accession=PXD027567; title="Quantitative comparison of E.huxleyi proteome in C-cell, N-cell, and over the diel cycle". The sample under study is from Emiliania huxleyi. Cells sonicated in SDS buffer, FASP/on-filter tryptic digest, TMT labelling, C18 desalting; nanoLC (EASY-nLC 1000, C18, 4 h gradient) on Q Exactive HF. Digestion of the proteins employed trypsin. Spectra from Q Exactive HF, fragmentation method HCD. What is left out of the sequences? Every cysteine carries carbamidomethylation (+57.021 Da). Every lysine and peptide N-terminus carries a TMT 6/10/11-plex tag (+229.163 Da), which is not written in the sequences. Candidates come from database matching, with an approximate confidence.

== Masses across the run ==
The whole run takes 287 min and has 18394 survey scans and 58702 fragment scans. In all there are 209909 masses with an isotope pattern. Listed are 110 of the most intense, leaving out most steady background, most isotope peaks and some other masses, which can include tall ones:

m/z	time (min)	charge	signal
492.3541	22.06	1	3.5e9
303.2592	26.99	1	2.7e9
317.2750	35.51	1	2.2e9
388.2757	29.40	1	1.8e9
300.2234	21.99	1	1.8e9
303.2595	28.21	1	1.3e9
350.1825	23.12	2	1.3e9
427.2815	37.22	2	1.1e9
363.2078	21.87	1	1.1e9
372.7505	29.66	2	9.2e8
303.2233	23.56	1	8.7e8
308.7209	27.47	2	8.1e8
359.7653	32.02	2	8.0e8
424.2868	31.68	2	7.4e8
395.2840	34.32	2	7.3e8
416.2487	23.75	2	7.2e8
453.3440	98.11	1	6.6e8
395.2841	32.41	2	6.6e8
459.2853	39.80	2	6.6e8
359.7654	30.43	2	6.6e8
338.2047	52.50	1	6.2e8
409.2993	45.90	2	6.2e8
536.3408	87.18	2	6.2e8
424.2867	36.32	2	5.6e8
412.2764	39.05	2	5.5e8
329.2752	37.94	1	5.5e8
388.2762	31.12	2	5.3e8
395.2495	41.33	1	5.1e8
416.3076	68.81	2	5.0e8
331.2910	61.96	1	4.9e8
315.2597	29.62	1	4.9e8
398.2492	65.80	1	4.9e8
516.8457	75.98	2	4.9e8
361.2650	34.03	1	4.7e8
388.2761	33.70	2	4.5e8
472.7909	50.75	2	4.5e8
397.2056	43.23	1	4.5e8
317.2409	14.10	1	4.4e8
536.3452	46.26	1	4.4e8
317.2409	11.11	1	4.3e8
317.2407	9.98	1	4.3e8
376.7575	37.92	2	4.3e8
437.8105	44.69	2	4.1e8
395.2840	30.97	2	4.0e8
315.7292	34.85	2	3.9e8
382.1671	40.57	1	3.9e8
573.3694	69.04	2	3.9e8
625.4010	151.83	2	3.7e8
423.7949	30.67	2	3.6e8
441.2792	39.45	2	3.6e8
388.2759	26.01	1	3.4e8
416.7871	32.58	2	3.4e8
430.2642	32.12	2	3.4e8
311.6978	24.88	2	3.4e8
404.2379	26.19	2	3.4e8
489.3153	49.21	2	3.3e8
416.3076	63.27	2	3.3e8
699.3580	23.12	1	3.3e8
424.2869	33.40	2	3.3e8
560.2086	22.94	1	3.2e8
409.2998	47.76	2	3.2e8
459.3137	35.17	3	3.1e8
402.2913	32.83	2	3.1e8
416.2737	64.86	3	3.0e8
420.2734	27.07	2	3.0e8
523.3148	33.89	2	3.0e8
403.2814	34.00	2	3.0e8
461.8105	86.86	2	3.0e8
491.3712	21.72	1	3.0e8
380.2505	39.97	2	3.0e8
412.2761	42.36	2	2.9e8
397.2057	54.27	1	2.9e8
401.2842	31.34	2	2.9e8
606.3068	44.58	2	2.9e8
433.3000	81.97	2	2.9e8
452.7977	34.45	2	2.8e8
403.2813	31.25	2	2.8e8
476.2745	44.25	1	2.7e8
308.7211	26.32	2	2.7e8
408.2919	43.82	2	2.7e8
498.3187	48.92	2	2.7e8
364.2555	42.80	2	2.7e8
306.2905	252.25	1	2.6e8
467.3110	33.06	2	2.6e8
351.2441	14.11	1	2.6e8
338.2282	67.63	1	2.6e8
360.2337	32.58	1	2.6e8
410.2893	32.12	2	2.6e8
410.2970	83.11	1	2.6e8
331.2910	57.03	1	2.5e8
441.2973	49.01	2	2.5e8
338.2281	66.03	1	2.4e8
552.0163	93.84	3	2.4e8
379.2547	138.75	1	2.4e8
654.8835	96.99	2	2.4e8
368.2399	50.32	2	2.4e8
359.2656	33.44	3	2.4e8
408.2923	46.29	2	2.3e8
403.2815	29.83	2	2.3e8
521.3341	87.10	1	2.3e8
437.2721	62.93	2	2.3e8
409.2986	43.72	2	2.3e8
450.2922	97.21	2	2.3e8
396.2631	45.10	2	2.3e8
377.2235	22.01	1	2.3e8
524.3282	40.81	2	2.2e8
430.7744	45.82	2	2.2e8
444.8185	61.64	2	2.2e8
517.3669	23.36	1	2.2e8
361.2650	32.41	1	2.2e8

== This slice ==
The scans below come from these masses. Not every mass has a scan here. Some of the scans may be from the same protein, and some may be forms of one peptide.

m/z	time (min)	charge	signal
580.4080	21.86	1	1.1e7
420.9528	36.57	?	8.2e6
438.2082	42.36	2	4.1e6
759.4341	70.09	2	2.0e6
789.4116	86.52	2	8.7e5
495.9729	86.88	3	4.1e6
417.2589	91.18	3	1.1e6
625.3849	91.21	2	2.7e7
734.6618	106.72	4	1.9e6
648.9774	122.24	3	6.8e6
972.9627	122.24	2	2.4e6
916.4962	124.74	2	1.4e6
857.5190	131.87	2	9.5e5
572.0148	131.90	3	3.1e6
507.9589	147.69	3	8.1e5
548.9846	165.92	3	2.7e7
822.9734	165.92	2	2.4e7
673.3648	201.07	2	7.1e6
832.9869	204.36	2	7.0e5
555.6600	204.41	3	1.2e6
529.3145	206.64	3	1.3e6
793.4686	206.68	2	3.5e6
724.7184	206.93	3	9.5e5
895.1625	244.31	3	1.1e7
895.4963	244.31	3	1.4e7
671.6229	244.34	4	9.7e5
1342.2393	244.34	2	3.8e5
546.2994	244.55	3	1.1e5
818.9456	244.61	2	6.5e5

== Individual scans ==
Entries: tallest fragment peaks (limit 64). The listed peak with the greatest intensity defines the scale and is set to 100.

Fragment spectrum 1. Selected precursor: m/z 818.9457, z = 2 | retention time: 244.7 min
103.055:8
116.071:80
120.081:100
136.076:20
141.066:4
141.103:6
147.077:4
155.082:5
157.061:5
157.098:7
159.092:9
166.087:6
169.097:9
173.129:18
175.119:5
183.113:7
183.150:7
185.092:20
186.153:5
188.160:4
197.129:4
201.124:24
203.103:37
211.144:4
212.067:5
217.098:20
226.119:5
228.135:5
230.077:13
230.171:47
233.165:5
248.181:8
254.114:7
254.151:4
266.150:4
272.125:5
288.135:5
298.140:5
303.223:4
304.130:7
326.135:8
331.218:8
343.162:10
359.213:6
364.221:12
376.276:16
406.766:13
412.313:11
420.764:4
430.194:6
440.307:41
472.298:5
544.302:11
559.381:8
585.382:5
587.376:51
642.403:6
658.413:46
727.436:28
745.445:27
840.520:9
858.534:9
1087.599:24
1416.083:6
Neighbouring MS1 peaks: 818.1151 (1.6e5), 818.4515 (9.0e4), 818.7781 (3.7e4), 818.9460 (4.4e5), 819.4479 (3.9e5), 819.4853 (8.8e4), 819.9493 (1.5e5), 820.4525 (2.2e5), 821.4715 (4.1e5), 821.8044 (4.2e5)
Marked peaks:
y1 +P 116.071
y2 +S 203.103
b2 +PL 440.307
b3 +F 587.376
b4 +A 658.413
b5 +S 745.445
b6 +L 858.534
b8 +ND 1087.599
y2-H2O 185.092
y3-H2O 272.125
b5-H2O 727.436
b6-H2O 840.520
a2 412.313
a3 559.381
internal SL-CO 173.129
internal SL-H2O 183.113
internal SL 201.124
internal LN 228.135
internal ND 230.077
internal LND 343.162
internal SLND 430.194
imm. F 120.081
tag ion 230.171
Candidate: PLFASLNDIFSSP
How sure: almost certain
Alternatives: none close

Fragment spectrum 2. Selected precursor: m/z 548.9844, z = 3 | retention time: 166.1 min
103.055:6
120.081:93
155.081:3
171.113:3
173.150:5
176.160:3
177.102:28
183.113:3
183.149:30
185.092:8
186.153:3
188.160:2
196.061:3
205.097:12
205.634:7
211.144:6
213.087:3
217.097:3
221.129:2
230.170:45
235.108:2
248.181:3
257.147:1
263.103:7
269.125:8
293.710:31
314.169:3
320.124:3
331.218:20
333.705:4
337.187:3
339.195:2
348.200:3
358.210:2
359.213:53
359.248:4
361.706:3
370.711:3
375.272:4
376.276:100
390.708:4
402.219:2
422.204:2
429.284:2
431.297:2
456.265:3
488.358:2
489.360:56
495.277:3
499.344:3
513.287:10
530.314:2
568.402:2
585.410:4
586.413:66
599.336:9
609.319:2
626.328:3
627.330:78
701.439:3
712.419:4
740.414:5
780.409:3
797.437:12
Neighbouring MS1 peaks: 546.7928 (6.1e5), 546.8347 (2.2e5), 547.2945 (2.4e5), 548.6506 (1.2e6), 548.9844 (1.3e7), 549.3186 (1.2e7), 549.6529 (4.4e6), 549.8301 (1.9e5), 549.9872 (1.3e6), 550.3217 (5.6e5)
Marked peaks:
y1 +K 376.276
y2 +L 489.360
y3 +P 586.413
y3++ 293.710
y4 +D 701.439
b1 +E 359.213
b2 +P 456.265
b3 +G 513.287
b4 +N 627.330
b5 +L 740.414
b6 +G 797.437
y1-NH3 359.248
y3-H2O 568.402
b3-H2O 495.277
b4-H2O 609.319
b6-NH3 780.409
a1 331.218
a4 599.336
a5 712.419
internal PG 155.081
internal LG 171.113
internal GF-CO 177.102
internal PL-CO 183.149
internal DP-CO 185.092
internal GF 205.097
internal PL 211.144
internal DP 213.087
internal FD-CO 235.108
internal FD 263.103
internal PGN 269.125
internal GFD 320.124
imm. F 120.081
tag ion 230.170
Candidate: EPGNLGFDPLK
How sure: almost certain
Alternatives: none close

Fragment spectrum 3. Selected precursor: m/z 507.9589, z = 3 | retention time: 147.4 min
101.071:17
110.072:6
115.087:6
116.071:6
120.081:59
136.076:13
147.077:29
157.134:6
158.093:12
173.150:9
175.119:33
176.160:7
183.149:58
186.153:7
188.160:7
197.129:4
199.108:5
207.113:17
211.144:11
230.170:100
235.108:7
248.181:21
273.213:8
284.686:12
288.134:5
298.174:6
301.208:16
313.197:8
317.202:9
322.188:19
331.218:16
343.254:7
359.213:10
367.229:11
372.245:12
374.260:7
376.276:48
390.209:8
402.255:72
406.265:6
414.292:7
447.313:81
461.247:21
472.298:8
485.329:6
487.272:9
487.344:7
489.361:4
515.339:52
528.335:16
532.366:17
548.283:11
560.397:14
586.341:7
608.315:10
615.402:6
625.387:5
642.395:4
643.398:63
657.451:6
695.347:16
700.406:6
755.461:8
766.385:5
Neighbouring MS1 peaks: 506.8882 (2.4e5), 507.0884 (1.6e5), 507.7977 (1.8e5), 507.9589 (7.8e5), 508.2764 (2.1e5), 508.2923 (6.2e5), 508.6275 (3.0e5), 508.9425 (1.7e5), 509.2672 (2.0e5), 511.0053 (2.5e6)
Marked peaks:
y1 +R 175.119
y3 +QS 390.209
y4 +A 461.247
y5 +F 608.315
y6 +S 695.347
y7 +A 766.385
b1 +T 331.218
b2 +A 402.255
b3 +L 515.339
b4 +Q 643.398
y1-NH3 158.093
b4-H2O 625.387
a2 374.260
a3 487.344
a4 615.402
imm. Q 101.071
imm. F 120.081
tag ion 230.170
Candidate: TALQLASFAQSR
How sure: almost certain
Alternatives: none close

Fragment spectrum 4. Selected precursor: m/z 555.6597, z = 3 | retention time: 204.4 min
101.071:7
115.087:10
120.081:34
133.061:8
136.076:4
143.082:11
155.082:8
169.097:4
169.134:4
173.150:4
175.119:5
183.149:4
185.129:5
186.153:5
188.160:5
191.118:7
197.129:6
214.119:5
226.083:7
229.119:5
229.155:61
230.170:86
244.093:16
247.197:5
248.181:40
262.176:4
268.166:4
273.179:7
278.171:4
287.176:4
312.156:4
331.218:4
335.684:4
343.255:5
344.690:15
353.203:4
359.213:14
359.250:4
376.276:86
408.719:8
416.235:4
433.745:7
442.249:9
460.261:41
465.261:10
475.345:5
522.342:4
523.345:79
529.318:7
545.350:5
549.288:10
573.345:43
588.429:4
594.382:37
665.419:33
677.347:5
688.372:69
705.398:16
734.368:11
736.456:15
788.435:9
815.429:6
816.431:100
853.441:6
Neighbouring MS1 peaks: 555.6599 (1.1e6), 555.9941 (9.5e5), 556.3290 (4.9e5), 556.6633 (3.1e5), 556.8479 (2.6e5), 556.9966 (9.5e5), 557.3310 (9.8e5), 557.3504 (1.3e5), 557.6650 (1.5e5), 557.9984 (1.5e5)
Marked peaks:
y1 +K 376.276
y2 +F 523.345
y2++ 262.176
y3 +A 594.382
y4 +A 665.419
y5 +A 736.456
b1 +E 359.213
b2 +T 460.261
b3 +L 573.345
b4 +D 688.372
b5 +Q 816.431
y1-NH3 359.250
b2-H2O 442.249
a1 331.218
a3 545.350
a5 788.435
internal AA-CO 115.087
internal AA 143.082
internal IA 185.129
internal AAA 214.119
internal LD 229.119
internal DQ 244.093
imm. Q 101.071
imm. F 120.081
tag ion 230.170
Candidate: ETLDQIAAAFK
How sure: almost certain
Alternatives: none close

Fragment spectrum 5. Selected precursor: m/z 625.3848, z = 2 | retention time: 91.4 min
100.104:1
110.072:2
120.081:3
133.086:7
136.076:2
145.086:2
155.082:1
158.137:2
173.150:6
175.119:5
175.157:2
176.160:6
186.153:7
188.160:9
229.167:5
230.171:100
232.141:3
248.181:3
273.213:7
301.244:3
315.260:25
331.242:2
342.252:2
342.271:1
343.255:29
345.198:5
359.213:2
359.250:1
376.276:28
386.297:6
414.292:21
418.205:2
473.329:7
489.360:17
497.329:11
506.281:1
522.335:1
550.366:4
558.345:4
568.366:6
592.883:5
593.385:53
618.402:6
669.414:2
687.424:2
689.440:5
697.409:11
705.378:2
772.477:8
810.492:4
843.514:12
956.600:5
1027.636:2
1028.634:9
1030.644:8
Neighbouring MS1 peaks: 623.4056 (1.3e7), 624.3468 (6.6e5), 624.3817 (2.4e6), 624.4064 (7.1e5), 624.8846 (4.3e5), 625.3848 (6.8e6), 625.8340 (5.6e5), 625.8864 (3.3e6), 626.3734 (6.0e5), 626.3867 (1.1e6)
Marked peaks:
y1 +K 376.276
y2 +L 489.360
y3 +E 618.402
y4 +A 689.440
b1 +L 343.255
b2 +A 414.292
y1-NH3 359.250
y5-CH4SO 772.477
y6-CH4SO 843.514
b3-CH4SO 497.329
b4-CH4SO 568.366
b5-CH4SO 697.409
b6-CH4SO 810.492
a1 315.260
a2 386.297
parent-CH4SO++ 593.385
tag ion 230.171
Candidate: LAM[Oxidation]AELK
How sure: highly likely
Alternatives: none close

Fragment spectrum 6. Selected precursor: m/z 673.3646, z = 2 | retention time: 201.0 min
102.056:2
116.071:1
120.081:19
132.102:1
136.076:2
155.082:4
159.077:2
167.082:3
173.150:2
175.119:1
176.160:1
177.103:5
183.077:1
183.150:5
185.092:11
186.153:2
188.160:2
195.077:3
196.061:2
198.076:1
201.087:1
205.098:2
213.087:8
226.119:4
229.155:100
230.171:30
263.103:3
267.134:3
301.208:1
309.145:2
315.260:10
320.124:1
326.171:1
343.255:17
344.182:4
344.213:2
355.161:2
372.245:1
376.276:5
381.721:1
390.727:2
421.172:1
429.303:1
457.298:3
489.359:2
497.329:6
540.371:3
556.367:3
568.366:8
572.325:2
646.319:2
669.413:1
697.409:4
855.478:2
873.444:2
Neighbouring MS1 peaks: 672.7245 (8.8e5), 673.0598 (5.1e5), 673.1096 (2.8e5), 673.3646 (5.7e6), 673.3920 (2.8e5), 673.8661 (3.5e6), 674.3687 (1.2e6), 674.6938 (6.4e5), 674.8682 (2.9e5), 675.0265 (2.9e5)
Marked peaks:
y1 +L 132.102
y2 +P 229.155
y3 +D 344.182
b1 +L 343.255
b3 +PG 497.329
b4 +A 568.366
b5 +E 697.409
b7 +TG 855.478
y3-H2O 326.171
a1 315.260
a4 540.371
a5 669.413
internal PG 155.082
internal TG 159.077
internal GF-CO 177.103
internal AE-H2O 183.077
internal DP-CO 185.092
internal AE 201.087
internal GF 205.098
internal DP 213.087
internal PGA 226.119
internal FD 263.103
internal GFD 320.124
internal PGAE 355.161
internal TGFD 421.172
imm. E 102.056
imm. F 120.081
tag ion 230.171
Candidate: LPGAETGFDPL
How sure: almost certain
Alternatives: none close

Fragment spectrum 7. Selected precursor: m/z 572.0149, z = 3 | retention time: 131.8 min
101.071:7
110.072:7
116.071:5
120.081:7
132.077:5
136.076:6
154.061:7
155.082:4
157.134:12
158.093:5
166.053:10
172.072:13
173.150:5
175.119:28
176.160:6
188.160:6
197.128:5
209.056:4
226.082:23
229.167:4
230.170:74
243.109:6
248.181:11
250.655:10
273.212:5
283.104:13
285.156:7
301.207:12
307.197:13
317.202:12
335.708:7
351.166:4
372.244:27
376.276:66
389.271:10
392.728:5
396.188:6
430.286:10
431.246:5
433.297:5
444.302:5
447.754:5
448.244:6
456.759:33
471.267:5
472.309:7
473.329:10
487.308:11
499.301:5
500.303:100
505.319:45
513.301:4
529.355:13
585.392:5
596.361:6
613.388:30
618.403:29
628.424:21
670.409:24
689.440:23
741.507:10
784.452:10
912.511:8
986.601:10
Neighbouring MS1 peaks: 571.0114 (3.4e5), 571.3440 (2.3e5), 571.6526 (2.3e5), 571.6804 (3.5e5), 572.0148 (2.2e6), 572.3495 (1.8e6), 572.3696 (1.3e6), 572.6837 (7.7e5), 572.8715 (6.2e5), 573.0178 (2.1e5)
Marked peaks:
y1 +K 376.276
y2 +E 505.319
y3 +I 618.403
y4 +A 689.440
b1 +A 301.207
b2 +A 372.244
b3 +Q 500.303
b4 +L 613.388
b5 +G 670.409
b6 +N 784.452
b7 +Q 912.511
y2-H2O 487.308
b4-NH3 596.361
a1 273.212
a3 472.309
a4 585.392
internal GN 172.072
internal NQ 243.109
internal LGN 285.156
imm. Q 101.071
tag ion 230.170
Candidate: AAQLGNQLAIEK
How sure: almost certain
Alternatives: none close

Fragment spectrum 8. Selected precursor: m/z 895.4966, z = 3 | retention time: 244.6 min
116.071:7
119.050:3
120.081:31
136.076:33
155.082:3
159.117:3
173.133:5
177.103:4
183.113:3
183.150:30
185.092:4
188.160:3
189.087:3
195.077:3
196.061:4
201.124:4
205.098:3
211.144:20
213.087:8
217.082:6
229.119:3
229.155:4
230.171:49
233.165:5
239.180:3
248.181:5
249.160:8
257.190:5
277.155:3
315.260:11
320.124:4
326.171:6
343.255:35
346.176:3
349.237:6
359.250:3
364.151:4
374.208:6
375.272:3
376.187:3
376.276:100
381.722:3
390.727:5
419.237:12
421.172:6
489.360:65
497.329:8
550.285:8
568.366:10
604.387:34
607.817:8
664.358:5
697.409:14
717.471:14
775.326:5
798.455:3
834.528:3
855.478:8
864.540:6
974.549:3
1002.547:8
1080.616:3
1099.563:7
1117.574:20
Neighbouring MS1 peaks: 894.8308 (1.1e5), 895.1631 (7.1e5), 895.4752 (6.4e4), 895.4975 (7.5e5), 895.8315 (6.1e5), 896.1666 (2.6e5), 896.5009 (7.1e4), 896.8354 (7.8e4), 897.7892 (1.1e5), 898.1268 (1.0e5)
Marked peaks:
y1 +K 376.276
y2 +I 489.360
y3 +D 604.387
y4 +I 717.471
y5 +F 864.540
y7 +SE 1080.616
b1 +L 343.255
b3 +PG 497.329
b4 +A 568.366
b5 +E 697.409
b6 +T 798.455
b7 +G 855.478
b8 +F 1002.547
b9 +D 1117.574
y1-NH3 359.250
b9-H2O 1099.563
a1 315.260
a8 974.549
internal PG 155.082
internal GF-CO 177.103
internal LS-H2O 183.113
internal PL-CO 183.150
internal DP-CO 185.092
internal SE-CO 189.087
internal LS 201.124
internal GF 205.098
internal PL 211.144
internal DP 213.087
internal SE 217.082
internal ID 229.119
internal LY-CO 249.160
internal LY 277.155
internal GFD 320.124
internal DPL 326.171
internal SEF 364.151
internal PLY 374.208
internal FID 376.187
internal TGFD 421.172
imm. F 120.081
imm. Y 136.076
tag ion 230.171
Candidate: LPGAETGFDPLYLSEFIDIK isolated at M+1
How sure: almost certain
Alternatives: none close

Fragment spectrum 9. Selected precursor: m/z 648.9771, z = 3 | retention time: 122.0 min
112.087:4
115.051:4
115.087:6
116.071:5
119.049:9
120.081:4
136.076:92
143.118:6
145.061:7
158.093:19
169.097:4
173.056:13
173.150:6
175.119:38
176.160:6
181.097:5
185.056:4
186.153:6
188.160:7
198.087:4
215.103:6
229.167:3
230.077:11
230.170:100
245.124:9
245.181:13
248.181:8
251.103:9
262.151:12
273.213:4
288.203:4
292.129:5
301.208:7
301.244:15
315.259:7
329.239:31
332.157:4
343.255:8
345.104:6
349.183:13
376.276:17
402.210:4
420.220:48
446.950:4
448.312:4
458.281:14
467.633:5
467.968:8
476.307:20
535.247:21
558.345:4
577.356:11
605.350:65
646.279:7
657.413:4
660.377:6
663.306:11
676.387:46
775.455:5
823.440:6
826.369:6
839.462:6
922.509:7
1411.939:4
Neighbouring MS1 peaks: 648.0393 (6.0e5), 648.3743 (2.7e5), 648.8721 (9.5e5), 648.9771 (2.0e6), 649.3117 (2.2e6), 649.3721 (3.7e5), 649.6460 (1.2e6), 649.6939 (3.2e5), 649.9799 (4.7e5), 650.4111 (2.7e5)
Marked peaks:
y1 +R 175.119
y2 +S 262.151
y3 +S 349.183
y4 +A 420.220
y5 +D 535.247
y6 +Q 663.306
y6++ 332.157
y7 +Y 826.369
b1 +V 329.239
b2 +F 476.307
b3 +E 605.350
b4 +A 676.387
b5 +V 775.455
y1-NH3 158.093
y2-NH3 245.124
y4-H2O 402.210
y6-NH3 646.279
a1 301.244
a2 448.312
a3 577.356
internal GG 115.051
internal DG-CO 145.061
internal DG 173.056
internal VD 215.103
internal DGG 230.077
internal YQ 292.129
internal DGGD 345.104
imm. R-NH3 112.087
imm. F 120.081
imm. Y 136.076
tag ion 230.170
Candidate: VFEAVDGGDYQDASSR
How sure: almost certain
Alternatives: none close
Likely co-fragmented peptide: IDTTYVLSR, 2+, precursor 648.87. Ions: b2 458.281, b4 660.377, b5 823.440, y7 839.462, b6 922.509

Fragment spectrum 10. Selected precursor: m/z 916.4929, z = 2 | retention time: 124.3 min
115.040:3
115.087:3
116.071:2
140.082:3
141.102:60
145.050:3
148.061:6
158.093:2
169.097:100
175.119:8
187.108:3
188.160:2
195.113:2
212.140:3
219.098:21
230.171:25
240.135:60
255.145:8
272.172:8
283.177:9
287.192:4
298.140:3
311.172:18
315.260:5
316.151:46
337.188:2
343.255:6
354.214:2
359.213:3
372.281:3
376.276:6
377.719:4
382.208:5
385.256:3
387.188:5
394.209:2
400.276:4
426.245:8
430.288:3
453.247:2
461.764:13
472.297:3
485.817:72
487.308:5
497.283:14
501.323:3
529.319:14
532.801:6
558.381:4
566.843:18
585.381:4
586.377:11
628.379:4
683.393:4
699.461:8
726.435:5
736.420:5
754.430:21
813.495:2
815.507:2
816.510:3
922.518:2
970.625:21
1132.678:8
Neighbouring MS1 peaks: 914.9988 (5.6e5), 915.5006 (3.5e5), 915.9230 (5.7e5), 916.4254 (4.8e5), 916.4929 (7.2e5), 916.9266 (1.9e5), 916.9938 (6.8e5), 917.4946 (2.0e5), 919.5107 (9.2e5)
Marked peaks:
y1 +E 148.061
y2 +A 219.098
y3 +P 316.151
y4 +A 387.188
b1 +G 287.192
b2 +L 400.276
b3 +E 529.319
b5 +PG 683.393
b6 +A 754.430
b8 +PA 922.518
y3-H2O 298.140
b6-H2O 736.420
a2 372.281
a3 501.323
a6 726.435
tag ion 230.171
Candidate: GLEPGAPAAAAAPAAAPAE
How sure: almost certain
Alternatives: none close

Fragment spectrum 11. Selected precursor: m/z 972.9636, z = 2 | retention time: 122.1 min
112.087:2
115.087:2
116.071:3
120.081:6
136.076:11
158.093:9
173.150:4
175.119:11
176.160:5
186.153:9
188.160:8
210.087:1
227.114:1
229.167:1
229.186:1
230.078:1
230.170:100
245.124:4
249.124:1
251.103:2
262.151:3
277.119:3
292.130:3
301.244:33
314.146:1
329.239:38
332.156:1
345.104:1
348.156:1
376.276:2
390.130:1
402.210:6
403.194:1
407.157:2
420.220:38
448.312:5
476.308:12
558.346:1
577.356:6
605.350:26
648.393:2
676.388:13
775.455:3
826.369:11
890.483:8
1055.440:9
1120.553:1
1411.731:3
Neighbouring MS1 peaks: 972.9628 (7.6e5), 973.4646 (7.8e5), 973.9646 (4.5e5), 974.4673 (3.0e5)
The same neutral mass as scan 9, at another charge and at about the same time. Shared peaks include scan 9's b2, b3, b4, b5, y1, y2, y4 and y7.
Marked peaks:
y1 +R 175.119
y2 +S 262.151
y4 +AS 420.220
y7 +YQD 826.369
y10 +GGD 1055.440
b1 +V 329.239
b2 +F 476.308
b3 +E 605.350
b4 +A 676.388
b5 +V 775.455
b6 +D 890.483
y1-NH3 158.093
y2-NH3 245.124
y3-NH3 332.156
y4-H2O 402.210
y4-NH3 403.194
a1 301.244
a2 448.312
a3 577.356
a4 648.393
internal DGG 230.078
internal FE-CO 249.124
internal FE 277.119
internal YQ 292.130
internal DGGD 345.104
internal FEA 348.156
internal DYQ 407.157
imm. R-NH3 112.087
imm. F 120.081
imm. Y 136.076
tag ion 230.170
Candidate: VFEAVDGGDYQDASSR
How sure: almost certain
Alternatives: none close

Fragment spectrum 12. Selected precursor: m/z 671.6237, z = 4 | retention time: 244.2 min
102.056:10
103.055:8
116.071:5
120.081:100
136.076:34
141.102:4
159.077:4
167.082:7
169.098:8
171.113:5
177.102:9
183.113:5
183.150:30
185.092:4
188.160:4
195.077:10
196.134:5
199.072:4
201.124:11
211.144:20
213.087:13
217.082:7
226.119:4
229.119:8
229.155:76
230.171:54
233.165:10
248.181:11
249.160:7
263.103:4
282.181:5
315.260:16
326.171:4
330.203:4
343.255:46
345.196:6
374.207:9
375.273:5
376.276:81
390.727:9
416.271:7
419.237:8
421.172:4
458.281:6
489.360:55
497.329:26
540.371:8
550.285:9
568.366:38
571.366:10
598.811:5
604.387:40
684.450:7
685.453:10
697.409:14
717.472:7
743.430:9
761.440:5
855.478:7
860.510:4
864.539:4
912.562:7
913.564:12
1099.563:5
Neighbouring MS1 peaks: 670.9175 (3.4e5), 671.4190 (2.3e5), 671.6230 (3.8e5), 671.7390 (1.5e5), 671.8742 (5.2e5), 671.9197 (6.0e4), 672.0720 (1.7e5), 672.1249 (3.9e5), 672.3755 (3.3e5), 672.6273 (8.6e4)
Compared with scan 6, this peptide measures about 1337.75 Da heavier. Recurring here: that scan's b1, b3, b4, b5 and b7.
Marked peaks:
y1 +K 376.276
y2 +I 489.360
y3 +D 604.387
y4 +I 717.472
y5 +F 864.539
b1 +L 343.255
b3 +PG 497.329
b4 +A 568.366
b5 +E 697.409
b7 +TG 855.478
b9-H2O 1099.563
a1 315.260
a4 540.371
internal TG 159.077
internal LS-H2O 183.113
internal PL-CO 183.150
internal DP-CO 185.092
internal SE-H2O 199.072
internal LS 201.124
internal PL 211.144
internal DP 213.087
internal SE 217.082
internal PGA 226.119
internal ID 229.119
internal FD 263.103
internal DPL 326.171
internal PLY 374.207
internal TGFD 421.172
imm. E 102.056
imm. F 120.081
imm. Y 136.076
tag ion 230.171
Candidate: LPGAETGFDPLYLSEFIDIK
How sure: almost certain
Alternatives: none close

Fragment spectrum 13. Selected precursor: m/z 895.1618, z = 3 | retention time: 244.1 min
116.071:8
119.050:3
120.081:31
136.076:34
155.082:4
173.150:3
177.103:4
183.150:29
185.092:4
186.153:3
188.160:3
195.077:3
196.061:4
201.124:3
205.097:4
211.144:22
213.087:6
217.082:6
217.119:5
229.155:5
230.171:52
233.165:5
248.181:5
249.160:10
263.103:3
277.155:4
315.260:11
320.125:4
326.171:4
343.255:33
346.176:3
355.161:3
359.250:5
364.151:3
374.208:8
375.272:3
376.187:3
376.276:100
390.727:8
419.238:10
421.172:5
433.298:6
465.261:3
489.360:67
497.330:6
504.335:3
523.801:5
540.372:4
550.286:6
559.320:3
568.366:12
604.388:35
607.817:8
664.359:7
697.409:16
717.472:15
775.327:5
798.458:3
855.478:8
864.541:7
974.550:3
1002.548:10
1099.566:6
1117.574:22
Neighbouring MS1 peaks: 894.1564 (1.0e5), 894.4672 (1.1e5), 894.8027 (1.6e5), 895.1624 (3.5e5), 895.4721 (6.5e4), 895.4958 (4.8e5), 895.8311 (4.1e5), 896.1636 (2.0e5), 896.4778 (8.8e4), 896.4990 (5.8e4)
Same neutral mass as scan 12, in a different charge state and at about the same time. Recurring here: that scan's b4, b5, b7, y1, y2, y3, y4 and y5.
Marked peaks:
y1 +K 376.276
y2 +I 489.360
y3 +D 604.388
y4 +I 717.472
y5 +F 864.541
b1 +L 343.255
b3 +PG 497.330
b4 +A 568.366
b5 +E 697.409
b6 +T 798.458
b7 +G 855.478
b8 +F 1002.548
b9 +D 1117.574
y1-NH3 359.250
b9-H2O 1099.566
a1 315.260
a4 540.372
a8 974.550
internal PG 155.082
internal GF-CO 177.103
internal PL-CO 183.150
internal DP-CO 185.092
internal LS 201.124
internal GF 205.097
internal PL 211.144
internal DP 213.087
internal SE 217.082
internal LY-CO 249.160
internal FD 263.103
internal LY 277.155
internal GFD 320.125
internal DPL 326.171
internal PGAE 355.161
internal SEF 364.151
internal PLY 374.208
internal FID 376.187
internal TGFD 421.172
imm. F 120.081
imm. Y 136.076
tag ion 230.171
Candidate: LPGAETGFDPLYLSEFIDIK
How sure: almost certain
Alternatives: none close

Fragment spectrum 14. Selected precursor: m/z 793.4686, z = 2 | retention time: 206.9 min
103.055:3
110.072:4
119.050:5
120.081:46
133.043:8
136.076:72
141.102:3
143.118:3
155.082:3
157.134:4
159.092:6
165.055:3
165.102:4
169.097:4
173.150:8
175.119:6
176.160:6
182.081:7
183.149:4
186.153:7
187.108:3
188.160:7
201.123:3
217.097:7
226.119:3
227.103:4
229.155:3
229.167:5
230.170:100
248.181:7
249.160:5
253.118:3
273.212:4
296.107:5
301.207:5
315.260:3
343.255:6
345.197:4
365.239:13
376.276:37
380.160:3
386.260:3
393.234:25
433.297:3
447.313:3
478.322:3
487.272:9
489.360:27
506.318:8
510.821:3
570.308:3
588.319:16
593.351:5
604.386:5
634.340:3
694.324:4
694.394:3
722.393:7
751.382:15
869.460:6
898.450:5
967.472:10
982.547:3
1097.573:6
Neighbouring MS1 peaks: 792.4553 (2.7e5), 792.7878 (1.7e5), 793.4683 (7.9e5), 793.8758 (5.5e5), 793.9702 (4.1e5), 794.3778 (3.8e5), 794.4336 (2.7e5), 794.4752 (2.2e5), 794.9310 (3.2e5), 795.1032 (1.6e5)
Compared with scan 13, this peptide measures about 1097.54 Da lighter. The peaks in common include scan 13's y1, y2 and y3.
Marked peaks:
y1 +K 376.276
y2 +I 489.360
y3 +D 604.386
b1 +Y 393.234
b2 +L 506.318
b3 +S 593.351
b4 +E 722.393
b5 +F 869.460
b6 +I 982.547
b7 +D 1097.573
a1 365.239
a2 478.322
a4 694.394
internal LS 201.123
imm. F 120.081
imm. Y 136.076
tag ion 230.170
Candidate: YLSEFIDIK
How sure: almost certain
Alternatives: none close

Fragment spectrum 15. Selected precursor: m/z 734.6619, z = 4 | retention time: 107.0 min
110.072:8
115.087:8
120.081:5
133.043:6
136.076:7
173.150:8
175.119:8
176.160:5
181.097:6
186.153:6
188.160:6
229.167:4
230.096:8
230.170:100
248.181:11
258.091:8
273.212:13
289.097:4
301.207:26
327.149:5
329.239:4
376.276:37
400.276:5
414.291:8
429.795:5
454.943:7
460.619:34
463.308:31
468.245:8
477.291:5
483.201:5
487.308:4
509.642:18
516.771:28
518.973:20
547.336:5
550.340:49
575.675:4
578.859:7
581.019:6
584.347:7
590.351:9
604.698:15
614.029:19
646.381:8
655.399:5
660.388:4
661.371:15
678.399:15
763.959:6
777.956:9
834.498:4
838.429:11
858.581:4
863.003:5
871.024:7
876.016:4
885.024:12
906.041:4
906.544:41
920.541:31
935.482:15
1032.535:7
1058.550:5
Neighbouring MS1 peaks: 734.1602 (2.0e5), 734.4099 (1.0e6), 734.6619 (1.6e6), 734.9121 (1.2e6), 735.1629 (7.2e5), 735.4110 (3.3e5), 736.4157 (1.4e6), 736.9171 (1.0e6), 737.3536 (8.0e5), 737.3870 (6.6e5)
Marked peaks:
y1 +K 376.276
y2 +S 463.308
y3 +S 550.340
y4 +Q 678.399
y5 +C 838.429
y6 +P 935.482
y6++ 468.245
y7 +P 1032.535
y7++ 516.771
b1 +A 301.207
b2 +I 414.291
b4 +SK 858.581
b4++ 429.795
b7++ +PSN 578.859
y4-H2O 660.388
y4-NH3 661.371
a1 273.212
internal PPCQ 483.201
imm. F 120.081
imm. C(cam) 133.043
tag ion 230.170
Candidate: AISKPSNAM[Oxidation]PFLTAPPCQSSK
How sure: highly likely
Alternatives: none close

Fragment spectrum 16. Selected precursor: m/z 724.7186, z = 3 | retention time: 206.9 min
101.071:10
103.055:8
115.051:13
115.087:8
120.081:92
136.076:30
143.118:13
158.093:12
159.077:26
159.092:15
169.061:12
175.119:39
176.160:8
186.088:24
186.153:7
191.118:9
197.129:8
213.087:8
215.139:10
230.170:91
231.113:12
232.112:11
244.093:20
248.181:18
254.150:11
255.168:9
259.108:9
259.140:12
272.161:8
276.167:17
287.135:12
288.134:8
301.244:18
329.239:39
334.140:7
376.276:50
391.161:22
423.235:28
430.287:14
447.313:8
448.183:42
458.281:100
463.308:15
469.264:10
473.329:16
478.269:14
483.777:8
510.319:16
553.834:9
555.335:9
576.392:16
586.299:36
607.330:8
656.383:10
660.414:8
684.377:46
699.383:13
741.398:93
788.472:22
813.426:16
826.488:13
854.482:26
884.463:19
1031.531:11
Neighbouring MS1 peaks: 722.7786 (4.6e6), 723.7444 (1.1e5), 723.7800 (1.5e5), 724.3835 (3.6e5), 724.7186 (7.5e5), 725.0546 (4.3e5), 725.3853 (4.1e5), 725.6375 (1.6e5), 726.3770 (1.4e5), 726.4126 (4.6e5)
Marked peaks:
y1 +R 175.119
y2 +T 276.167
y3 +F 423.235
y4 +Y 586.299
y5 +L 699.383
y6 +N 813.426
y7 +A 884.463
y8 +F 1031.531
b1 +V 329.239
b2 +E 458.281
b3 +P 555.335
b4 +E 684.377
b5 +G 741.398
b6 +L 854.482
y1-NH3 158.093
y2-NH3 259.140
a1 301.244
a2 430.287
a4 656.383
a6 826.488
internal TG 159.077
internal GQ 186.088
internal LT-H2O 197.129
internal LT 215.139
internal GLT-H2O 254.150
internal GLT 272.161
internal TGQ 287.135
imm. Q 101.071
imm. F 120.081
imm. Y 136.076
tag ion 230.170
Candidate: VEPEGLTGQFANLYFTR isolated at M+1
How sure: almost certain
Alternatives: none close

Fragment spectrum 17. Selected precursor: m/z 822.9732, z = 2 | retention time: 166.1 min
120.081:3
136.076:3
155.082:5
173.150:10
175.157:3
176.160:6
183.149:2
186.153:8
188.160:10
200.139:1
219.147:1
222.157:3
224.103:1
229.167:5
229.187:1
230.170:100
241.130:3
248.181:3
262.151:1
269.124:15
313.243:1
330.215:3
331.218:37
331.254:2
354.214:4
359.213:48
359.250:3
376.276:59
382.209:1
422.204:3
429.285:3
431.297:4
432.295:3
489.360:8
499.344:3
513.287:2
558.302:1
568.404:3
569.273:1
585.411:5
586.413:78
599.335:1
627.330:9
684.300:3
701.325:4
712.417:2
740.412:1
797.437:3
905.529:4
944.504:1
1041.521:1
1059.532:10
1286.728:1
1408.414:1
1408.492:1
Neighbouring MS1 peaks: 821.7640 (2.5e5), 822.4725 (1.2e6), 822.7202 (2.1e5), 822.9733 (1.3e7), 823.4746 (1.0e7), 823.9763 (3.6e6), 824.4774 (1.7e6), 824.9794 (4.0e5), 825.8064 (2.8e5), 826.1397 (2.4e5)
Same neutral mass as scan 2, at another charge and at about the same time. Shared peaks include that scan's b1, b3, b4, b5, b6, y1, y2 and y3.
Marked peaks:
y1 +K 376.276
y2 +L 489.360
y3 +P 586.413
y6 +GFD 905.529
y10 1286.728
b1 +E 359.213
b3 +PG 513.287
b4 +N 627.330
b5 +L 740.412
b6 +G 797.437
b7 +F 944.504
b8 +D 1059.532
y1-NH3 359.250
y3-H2O 568.404
b8-H2O 1041.521
a1 331.218
a4 599.335
a5 712.417
internal PG 155.082
internal PGN 269.124
internal PGNL 382.209
imm. F 120.081
tag ion 230.170
Candidate: EPGNLGFDPLK
How sure: almost certain
Alternatives: none close

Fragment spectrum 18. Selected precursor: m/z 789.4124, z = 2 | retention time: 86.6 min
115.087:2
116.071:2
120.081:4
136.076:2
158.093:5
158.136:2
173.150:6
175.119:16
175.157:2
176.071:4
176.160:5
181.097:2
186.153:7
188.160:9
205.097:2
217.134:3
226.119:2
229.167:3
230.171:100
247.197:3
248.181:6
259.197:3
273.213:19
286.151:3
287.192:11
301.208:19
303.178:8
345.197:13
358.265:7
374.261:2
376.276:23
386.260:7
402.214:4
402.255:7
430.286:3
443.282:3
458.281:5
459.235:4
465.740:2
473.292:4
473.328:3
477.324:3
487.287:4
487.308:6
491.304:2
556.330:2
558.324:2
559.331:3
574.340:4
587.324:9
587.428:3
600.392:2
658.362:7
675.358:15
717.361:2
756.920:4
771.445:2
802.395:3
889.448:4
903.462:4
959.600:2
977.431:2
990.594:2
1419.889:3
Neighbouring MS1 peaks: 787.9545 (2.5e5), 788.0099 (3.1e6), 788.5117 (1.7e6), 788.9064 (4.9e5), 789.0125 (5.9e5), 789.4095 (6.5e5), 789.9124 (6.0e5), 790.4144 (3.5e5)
Marked peaks:
y1 +R 175.119
y7 675.358
b1 +A 301.208
b2 +T 402.255
b3 +A 473.292
b4 +T 574.340
b7 +VDD 903.462
y1-NH3 158.093
y3-NH3 402.214
y4-NH3 459.235
b4-H2O 556.330
a1 273.213
a2 374.261
internal AGP 226.119
imm. F 120.081
tag ion 230.171
Candidate: ATATVDDAGAGPFR
How sure: highly likely
Alternatives: none close

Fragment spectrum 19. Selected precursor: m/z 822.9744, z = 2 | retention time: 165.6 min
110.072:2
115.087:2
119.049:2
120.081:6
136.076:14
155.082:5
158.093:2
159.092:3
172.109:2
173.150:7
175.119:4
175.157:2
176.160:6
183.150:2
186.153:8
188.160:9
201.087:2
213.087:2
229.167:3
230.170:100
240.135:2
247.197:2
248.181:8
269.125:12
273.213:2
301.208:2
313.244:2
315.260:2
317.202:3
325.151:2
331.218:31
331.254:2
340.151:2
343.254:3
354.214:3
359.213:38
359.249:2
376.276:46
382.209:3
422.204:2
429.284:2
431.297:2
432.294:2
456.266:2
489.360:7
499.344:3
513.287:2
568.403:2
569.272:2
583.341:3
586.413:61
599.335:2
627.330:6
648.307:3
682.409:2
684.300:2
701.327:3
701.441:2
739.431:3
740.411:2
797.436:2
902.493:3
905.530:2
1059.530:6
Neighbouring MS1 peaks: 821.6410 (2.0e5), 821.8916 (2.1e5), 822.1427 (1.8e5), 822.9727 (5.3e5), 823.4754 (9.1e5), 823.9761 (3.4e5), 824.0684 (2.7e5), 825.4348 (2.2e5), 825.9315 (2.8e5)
Same precursor as scan 17. Shared peaks include scan 17's b4, b5, b6, b8, y1, y2, y3 and y6.
Marked peaks:
y1 +K 376.276
y2 +L 489.360
y3 +P 586.413
y4 +D 701.441
y6 +GF 905.530
b1 +E 359.213
b2 +P 456.266
b3 +G 513.287
b4 +N 627.330
b5 +L 740.411
b6 +G 797.436
b8 +FD 1059.530
y1-NH3 359.249
y3-H2O 568.403
a1 331.218
a4 599.335
internal PG 155.082
internal DP 213.087
internal PGN 269.125
internal PGNL 382.209
imm. F 120.081
tag ion 230.170
Candidate: EPGNLGFDPLK
How sure: almost certain
Alternatives: none close

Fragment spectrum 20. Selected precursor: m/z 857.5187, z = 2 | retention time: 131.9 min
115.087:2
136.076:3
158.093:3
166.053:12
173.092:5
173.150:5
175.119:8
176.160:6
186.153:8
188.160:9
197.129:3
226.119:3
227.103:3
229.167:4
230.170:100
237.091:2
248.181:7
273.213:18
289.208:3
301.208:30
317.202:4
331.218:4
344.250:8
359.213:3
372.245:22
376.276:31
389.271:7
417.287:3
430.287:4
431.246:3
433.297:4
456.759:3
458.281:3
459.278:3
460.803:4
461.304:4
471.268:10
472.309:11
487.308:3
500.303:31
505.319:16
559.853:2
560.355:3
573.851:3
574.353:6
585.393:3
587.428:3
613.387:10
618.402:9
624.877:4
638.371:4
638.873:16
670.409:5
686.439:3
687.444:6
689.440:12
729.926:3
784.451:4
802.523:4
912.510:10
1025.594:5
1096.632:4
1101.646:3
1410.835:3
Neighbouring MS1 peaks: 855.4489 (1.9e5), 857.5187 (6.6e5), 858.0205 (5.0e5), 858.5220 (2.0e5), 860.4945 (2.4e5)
The same neutral mass as scan 7, in a different charge state and at about the same time. Recurring here: that scan's b4, b5, b6, b7, y1, y2, y3 and y4.
Marked peaks:
y1 +K 376.276
y2 +E 505.319
y3 +I 618.402
y4 +A 689.440
y5 +L 802.523
y8 +GNQ 1101.646
b1 +A 301.208
b2 +A 372.245
b3 +Q 500.303
b4 +L 613.387
b5 +G 670.409
b6 +N 784.451
b7 +Q 912.510
b8 +L 1025.594
b9 +A 1096.632
y2-H2O 487.308
a1 273.213
a2 344.250
a3 472.309
a4 585.393
tag ion 230.170
Candidate: AAQLGNQLAIEK
How sure: almost certain
Alternatives: none close

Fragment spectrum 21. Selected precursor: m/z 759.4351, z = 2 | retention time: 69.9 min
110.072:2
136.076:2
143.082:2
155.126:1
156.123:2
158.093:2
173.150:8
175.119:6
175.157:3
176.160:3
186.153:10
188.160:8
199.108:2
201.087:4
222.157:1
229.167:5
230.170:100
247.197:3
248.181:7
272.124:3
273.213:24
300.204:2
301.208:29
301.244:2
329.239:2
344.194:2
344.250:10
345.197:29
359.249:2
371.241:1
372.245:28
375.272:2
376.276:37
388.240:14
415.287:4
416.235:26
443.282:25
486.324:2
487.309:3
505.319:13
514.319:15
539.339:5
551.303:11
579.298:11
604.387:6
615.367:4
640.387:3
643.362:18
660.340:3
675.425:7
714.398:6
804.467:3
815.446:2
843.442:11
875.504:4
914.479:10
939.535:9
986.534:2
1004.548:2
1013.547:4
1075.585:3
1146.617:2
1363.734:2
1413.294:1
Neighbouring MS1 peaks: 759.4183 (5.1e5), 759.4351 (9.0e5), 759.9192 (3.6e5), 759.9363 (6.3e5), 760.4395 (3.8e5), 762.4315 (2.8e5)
Marked peaks:
y1 +K 376.276
y3 +LD 604.387
y4 +A 675.425
y6 +EA 875.504
b1 +D 345.197
b5 643.362
b7 +EA 843.442
b8 +A 914.479
y1-NH3 359.249
y8-NH3 986.534
a3 487.309
a5 615.367
a7 815.446
internal AEA 272.124
tag ion 230.170
Candidate: DVAGAEAALDK
How sure: about even
Alternatives: DVAGAAEALDK (less likely)
These differ by one swap of neighbours.

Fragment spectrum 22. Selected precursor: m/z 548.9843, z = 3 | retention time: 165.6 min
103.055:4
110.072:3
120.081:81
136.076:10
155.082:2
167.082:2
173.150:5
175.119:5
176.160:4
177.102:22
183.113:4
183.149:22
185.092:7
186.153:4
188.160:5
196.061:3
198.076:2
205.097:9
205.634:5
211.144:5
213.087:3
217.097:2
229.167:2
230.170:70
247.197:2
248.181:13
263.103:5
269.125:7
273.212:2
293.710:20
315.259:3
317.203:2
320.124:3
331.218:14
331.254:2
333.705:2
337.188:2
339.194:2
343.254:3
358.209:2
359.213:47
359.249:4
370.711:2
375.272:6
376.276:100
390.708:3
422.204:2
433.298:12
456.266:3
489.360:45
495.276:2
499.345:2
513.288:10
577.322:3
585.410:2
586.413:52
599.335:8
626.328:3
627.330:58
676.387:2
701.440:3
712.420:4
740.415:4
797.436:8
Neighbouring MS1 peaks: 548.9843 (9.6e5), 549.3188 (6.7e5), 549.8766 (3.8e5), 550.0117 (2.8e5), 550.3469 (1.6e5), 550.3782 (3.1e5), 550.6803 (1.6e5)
The same precursor as scan 2. Recurring here: that scan's b4, b5, b6, y1, y2, y3, y3++ and y4.
Marked peaks:
y1 +K 376.276
y2 +L 489.360
y3 +P 586.413
y3++ 293.710
y4 +D 701.440
b1 +E 359.213
b2 +P 456.266
b3 +G 513.288
b4 +N 627.330
b5 +L 740.415
b6 +G 797.436
y1-NH3 359.249
b3-H2O 495.276
a1 331.218
a4 599.335
a5 712.420
internal PG 155.082
internal GF-CO 177.102
internal PL-CO 183.149
internal DP-CO 185.092
internal GF 205.097
internal PL 211.144
internal DP 213.087
internal FD 263.103
internal PGN 269.125
internal GFD 320.124
imm. F 120.081
tag ion 230.170
Candidate: EPGNLGFDPLK
How sure: almost certain
Alternatives: none close

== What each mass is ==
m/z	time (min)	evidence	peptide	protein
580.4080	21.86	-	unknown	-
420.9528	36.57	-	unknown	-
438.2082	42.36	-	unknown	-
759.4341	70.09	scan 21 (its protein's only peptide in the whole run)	DVAGAEAALDK (only a guess)	Myosin motor domain-containing protein (R1D7M5), if the peptide is right (rests on one peptide)
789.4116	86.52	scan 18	ATATVDDAGAGPFR	POLD2
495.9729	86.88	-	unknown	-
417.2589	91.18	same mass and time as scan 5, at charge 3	LAM[Oxidation]AELK	Lhcf5
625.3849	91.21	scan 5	LAM[Oxidation]AELK	Lhcf5
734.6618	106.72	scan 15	AISKPSNAM[Oxidation]PFLTAPPCQSSK	Lhcf5
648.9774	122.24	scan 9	VFEAVDGGDYQDASSR	30S ribosomal protein S20 (A0A6T0FLY4)
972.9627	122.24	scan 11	VFEAVDGGDYQDASSR	30S ribosomal protein S20 (A0A6T0FLY4)
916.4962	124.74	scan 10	GLEPGAPAAAAAPAAAPAE	30S ribosomal protein S20 (A0A6T0FLY4)
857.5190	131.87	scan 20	AAQLGNQLAIEK	Uncharacterized protein (R1EB57)
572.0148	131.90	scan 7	AAQLGNQLAIEK	Uncharacterized protein (R1EB57)
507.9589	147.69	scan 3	TALQLASFAQSR	Thioredoxin domain-containing protein (R1FID8)
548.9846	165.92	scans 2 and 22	EPGNLGFDPLK	Lhcf5
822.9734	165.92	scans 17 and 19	EPGNLGFDPLK	Lhcf5
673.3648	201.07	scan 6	LPGAETGFDPL	Lhcf5
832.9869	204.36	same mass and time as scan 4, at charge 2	ETLDQIAAAFK	Thioredoxin domain-containing protein (R1FID8)
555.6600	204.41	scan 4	ETLDQIAAAFK	Thioredoxin domain-containing protein (R1FID8)
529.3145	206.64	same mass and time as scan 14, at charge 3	YLSEFIDIK	Lhcf5
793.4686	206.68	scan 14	YLSEFIDIK	Lhcf5
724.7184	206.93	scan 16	VEPEGLTGQFANLYFTR isolated at M+1	POLD2
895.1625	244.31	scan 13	LPGAETGFDPLYLSEFIDIK	Lhcf5
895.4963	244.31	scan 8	LPGAETGFDPLYLSEFIDIK isolated at M+1	Lhcf5
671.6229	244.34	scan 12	LPGAETGFDPLYLSEFIDIK	Lhcf5
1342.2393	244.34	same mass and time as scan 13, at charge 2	LPGAETGFDPLYLSEFIDIK	Lhcf5
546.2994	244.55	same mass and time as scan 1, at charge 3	PLFASLNDIFSSP	Lhcf5
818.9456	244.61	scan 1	PLFASLNDIFSSP	Lhcf5

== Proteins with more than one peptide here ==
- Scans 1, 2, 5, 6, 8, 12, 13, 14, 15, 17, 19 and 22: 7 peptides of Light harvesting protein (Lhcf5, R1FED1). These scans cover residues 19-59, 140-150, 161-167 and 189-201 of its 201 residues.
- Scans 3 and 4: 2 peptides of Thioredoxin domain-containing protein (EMIHUDRAFT_201331, R1FID8). These scans cover residues 97-107 and 208-219 of its 251 residues.
- Scans 9, 10 and 11: 2 peptides of 30S ribosomal protein S20 (EHUX00137_LOCUS10627, A0A6T0FLY4). These scans cover residues 71-86 and 121-139 of its 139 residues.
- Scans 16 and 18: 2 peptides of DNA polymeras-like protein subunit POLD2 (POLD2, R1F498). These scans cover residues 9-39 of its 391 residues.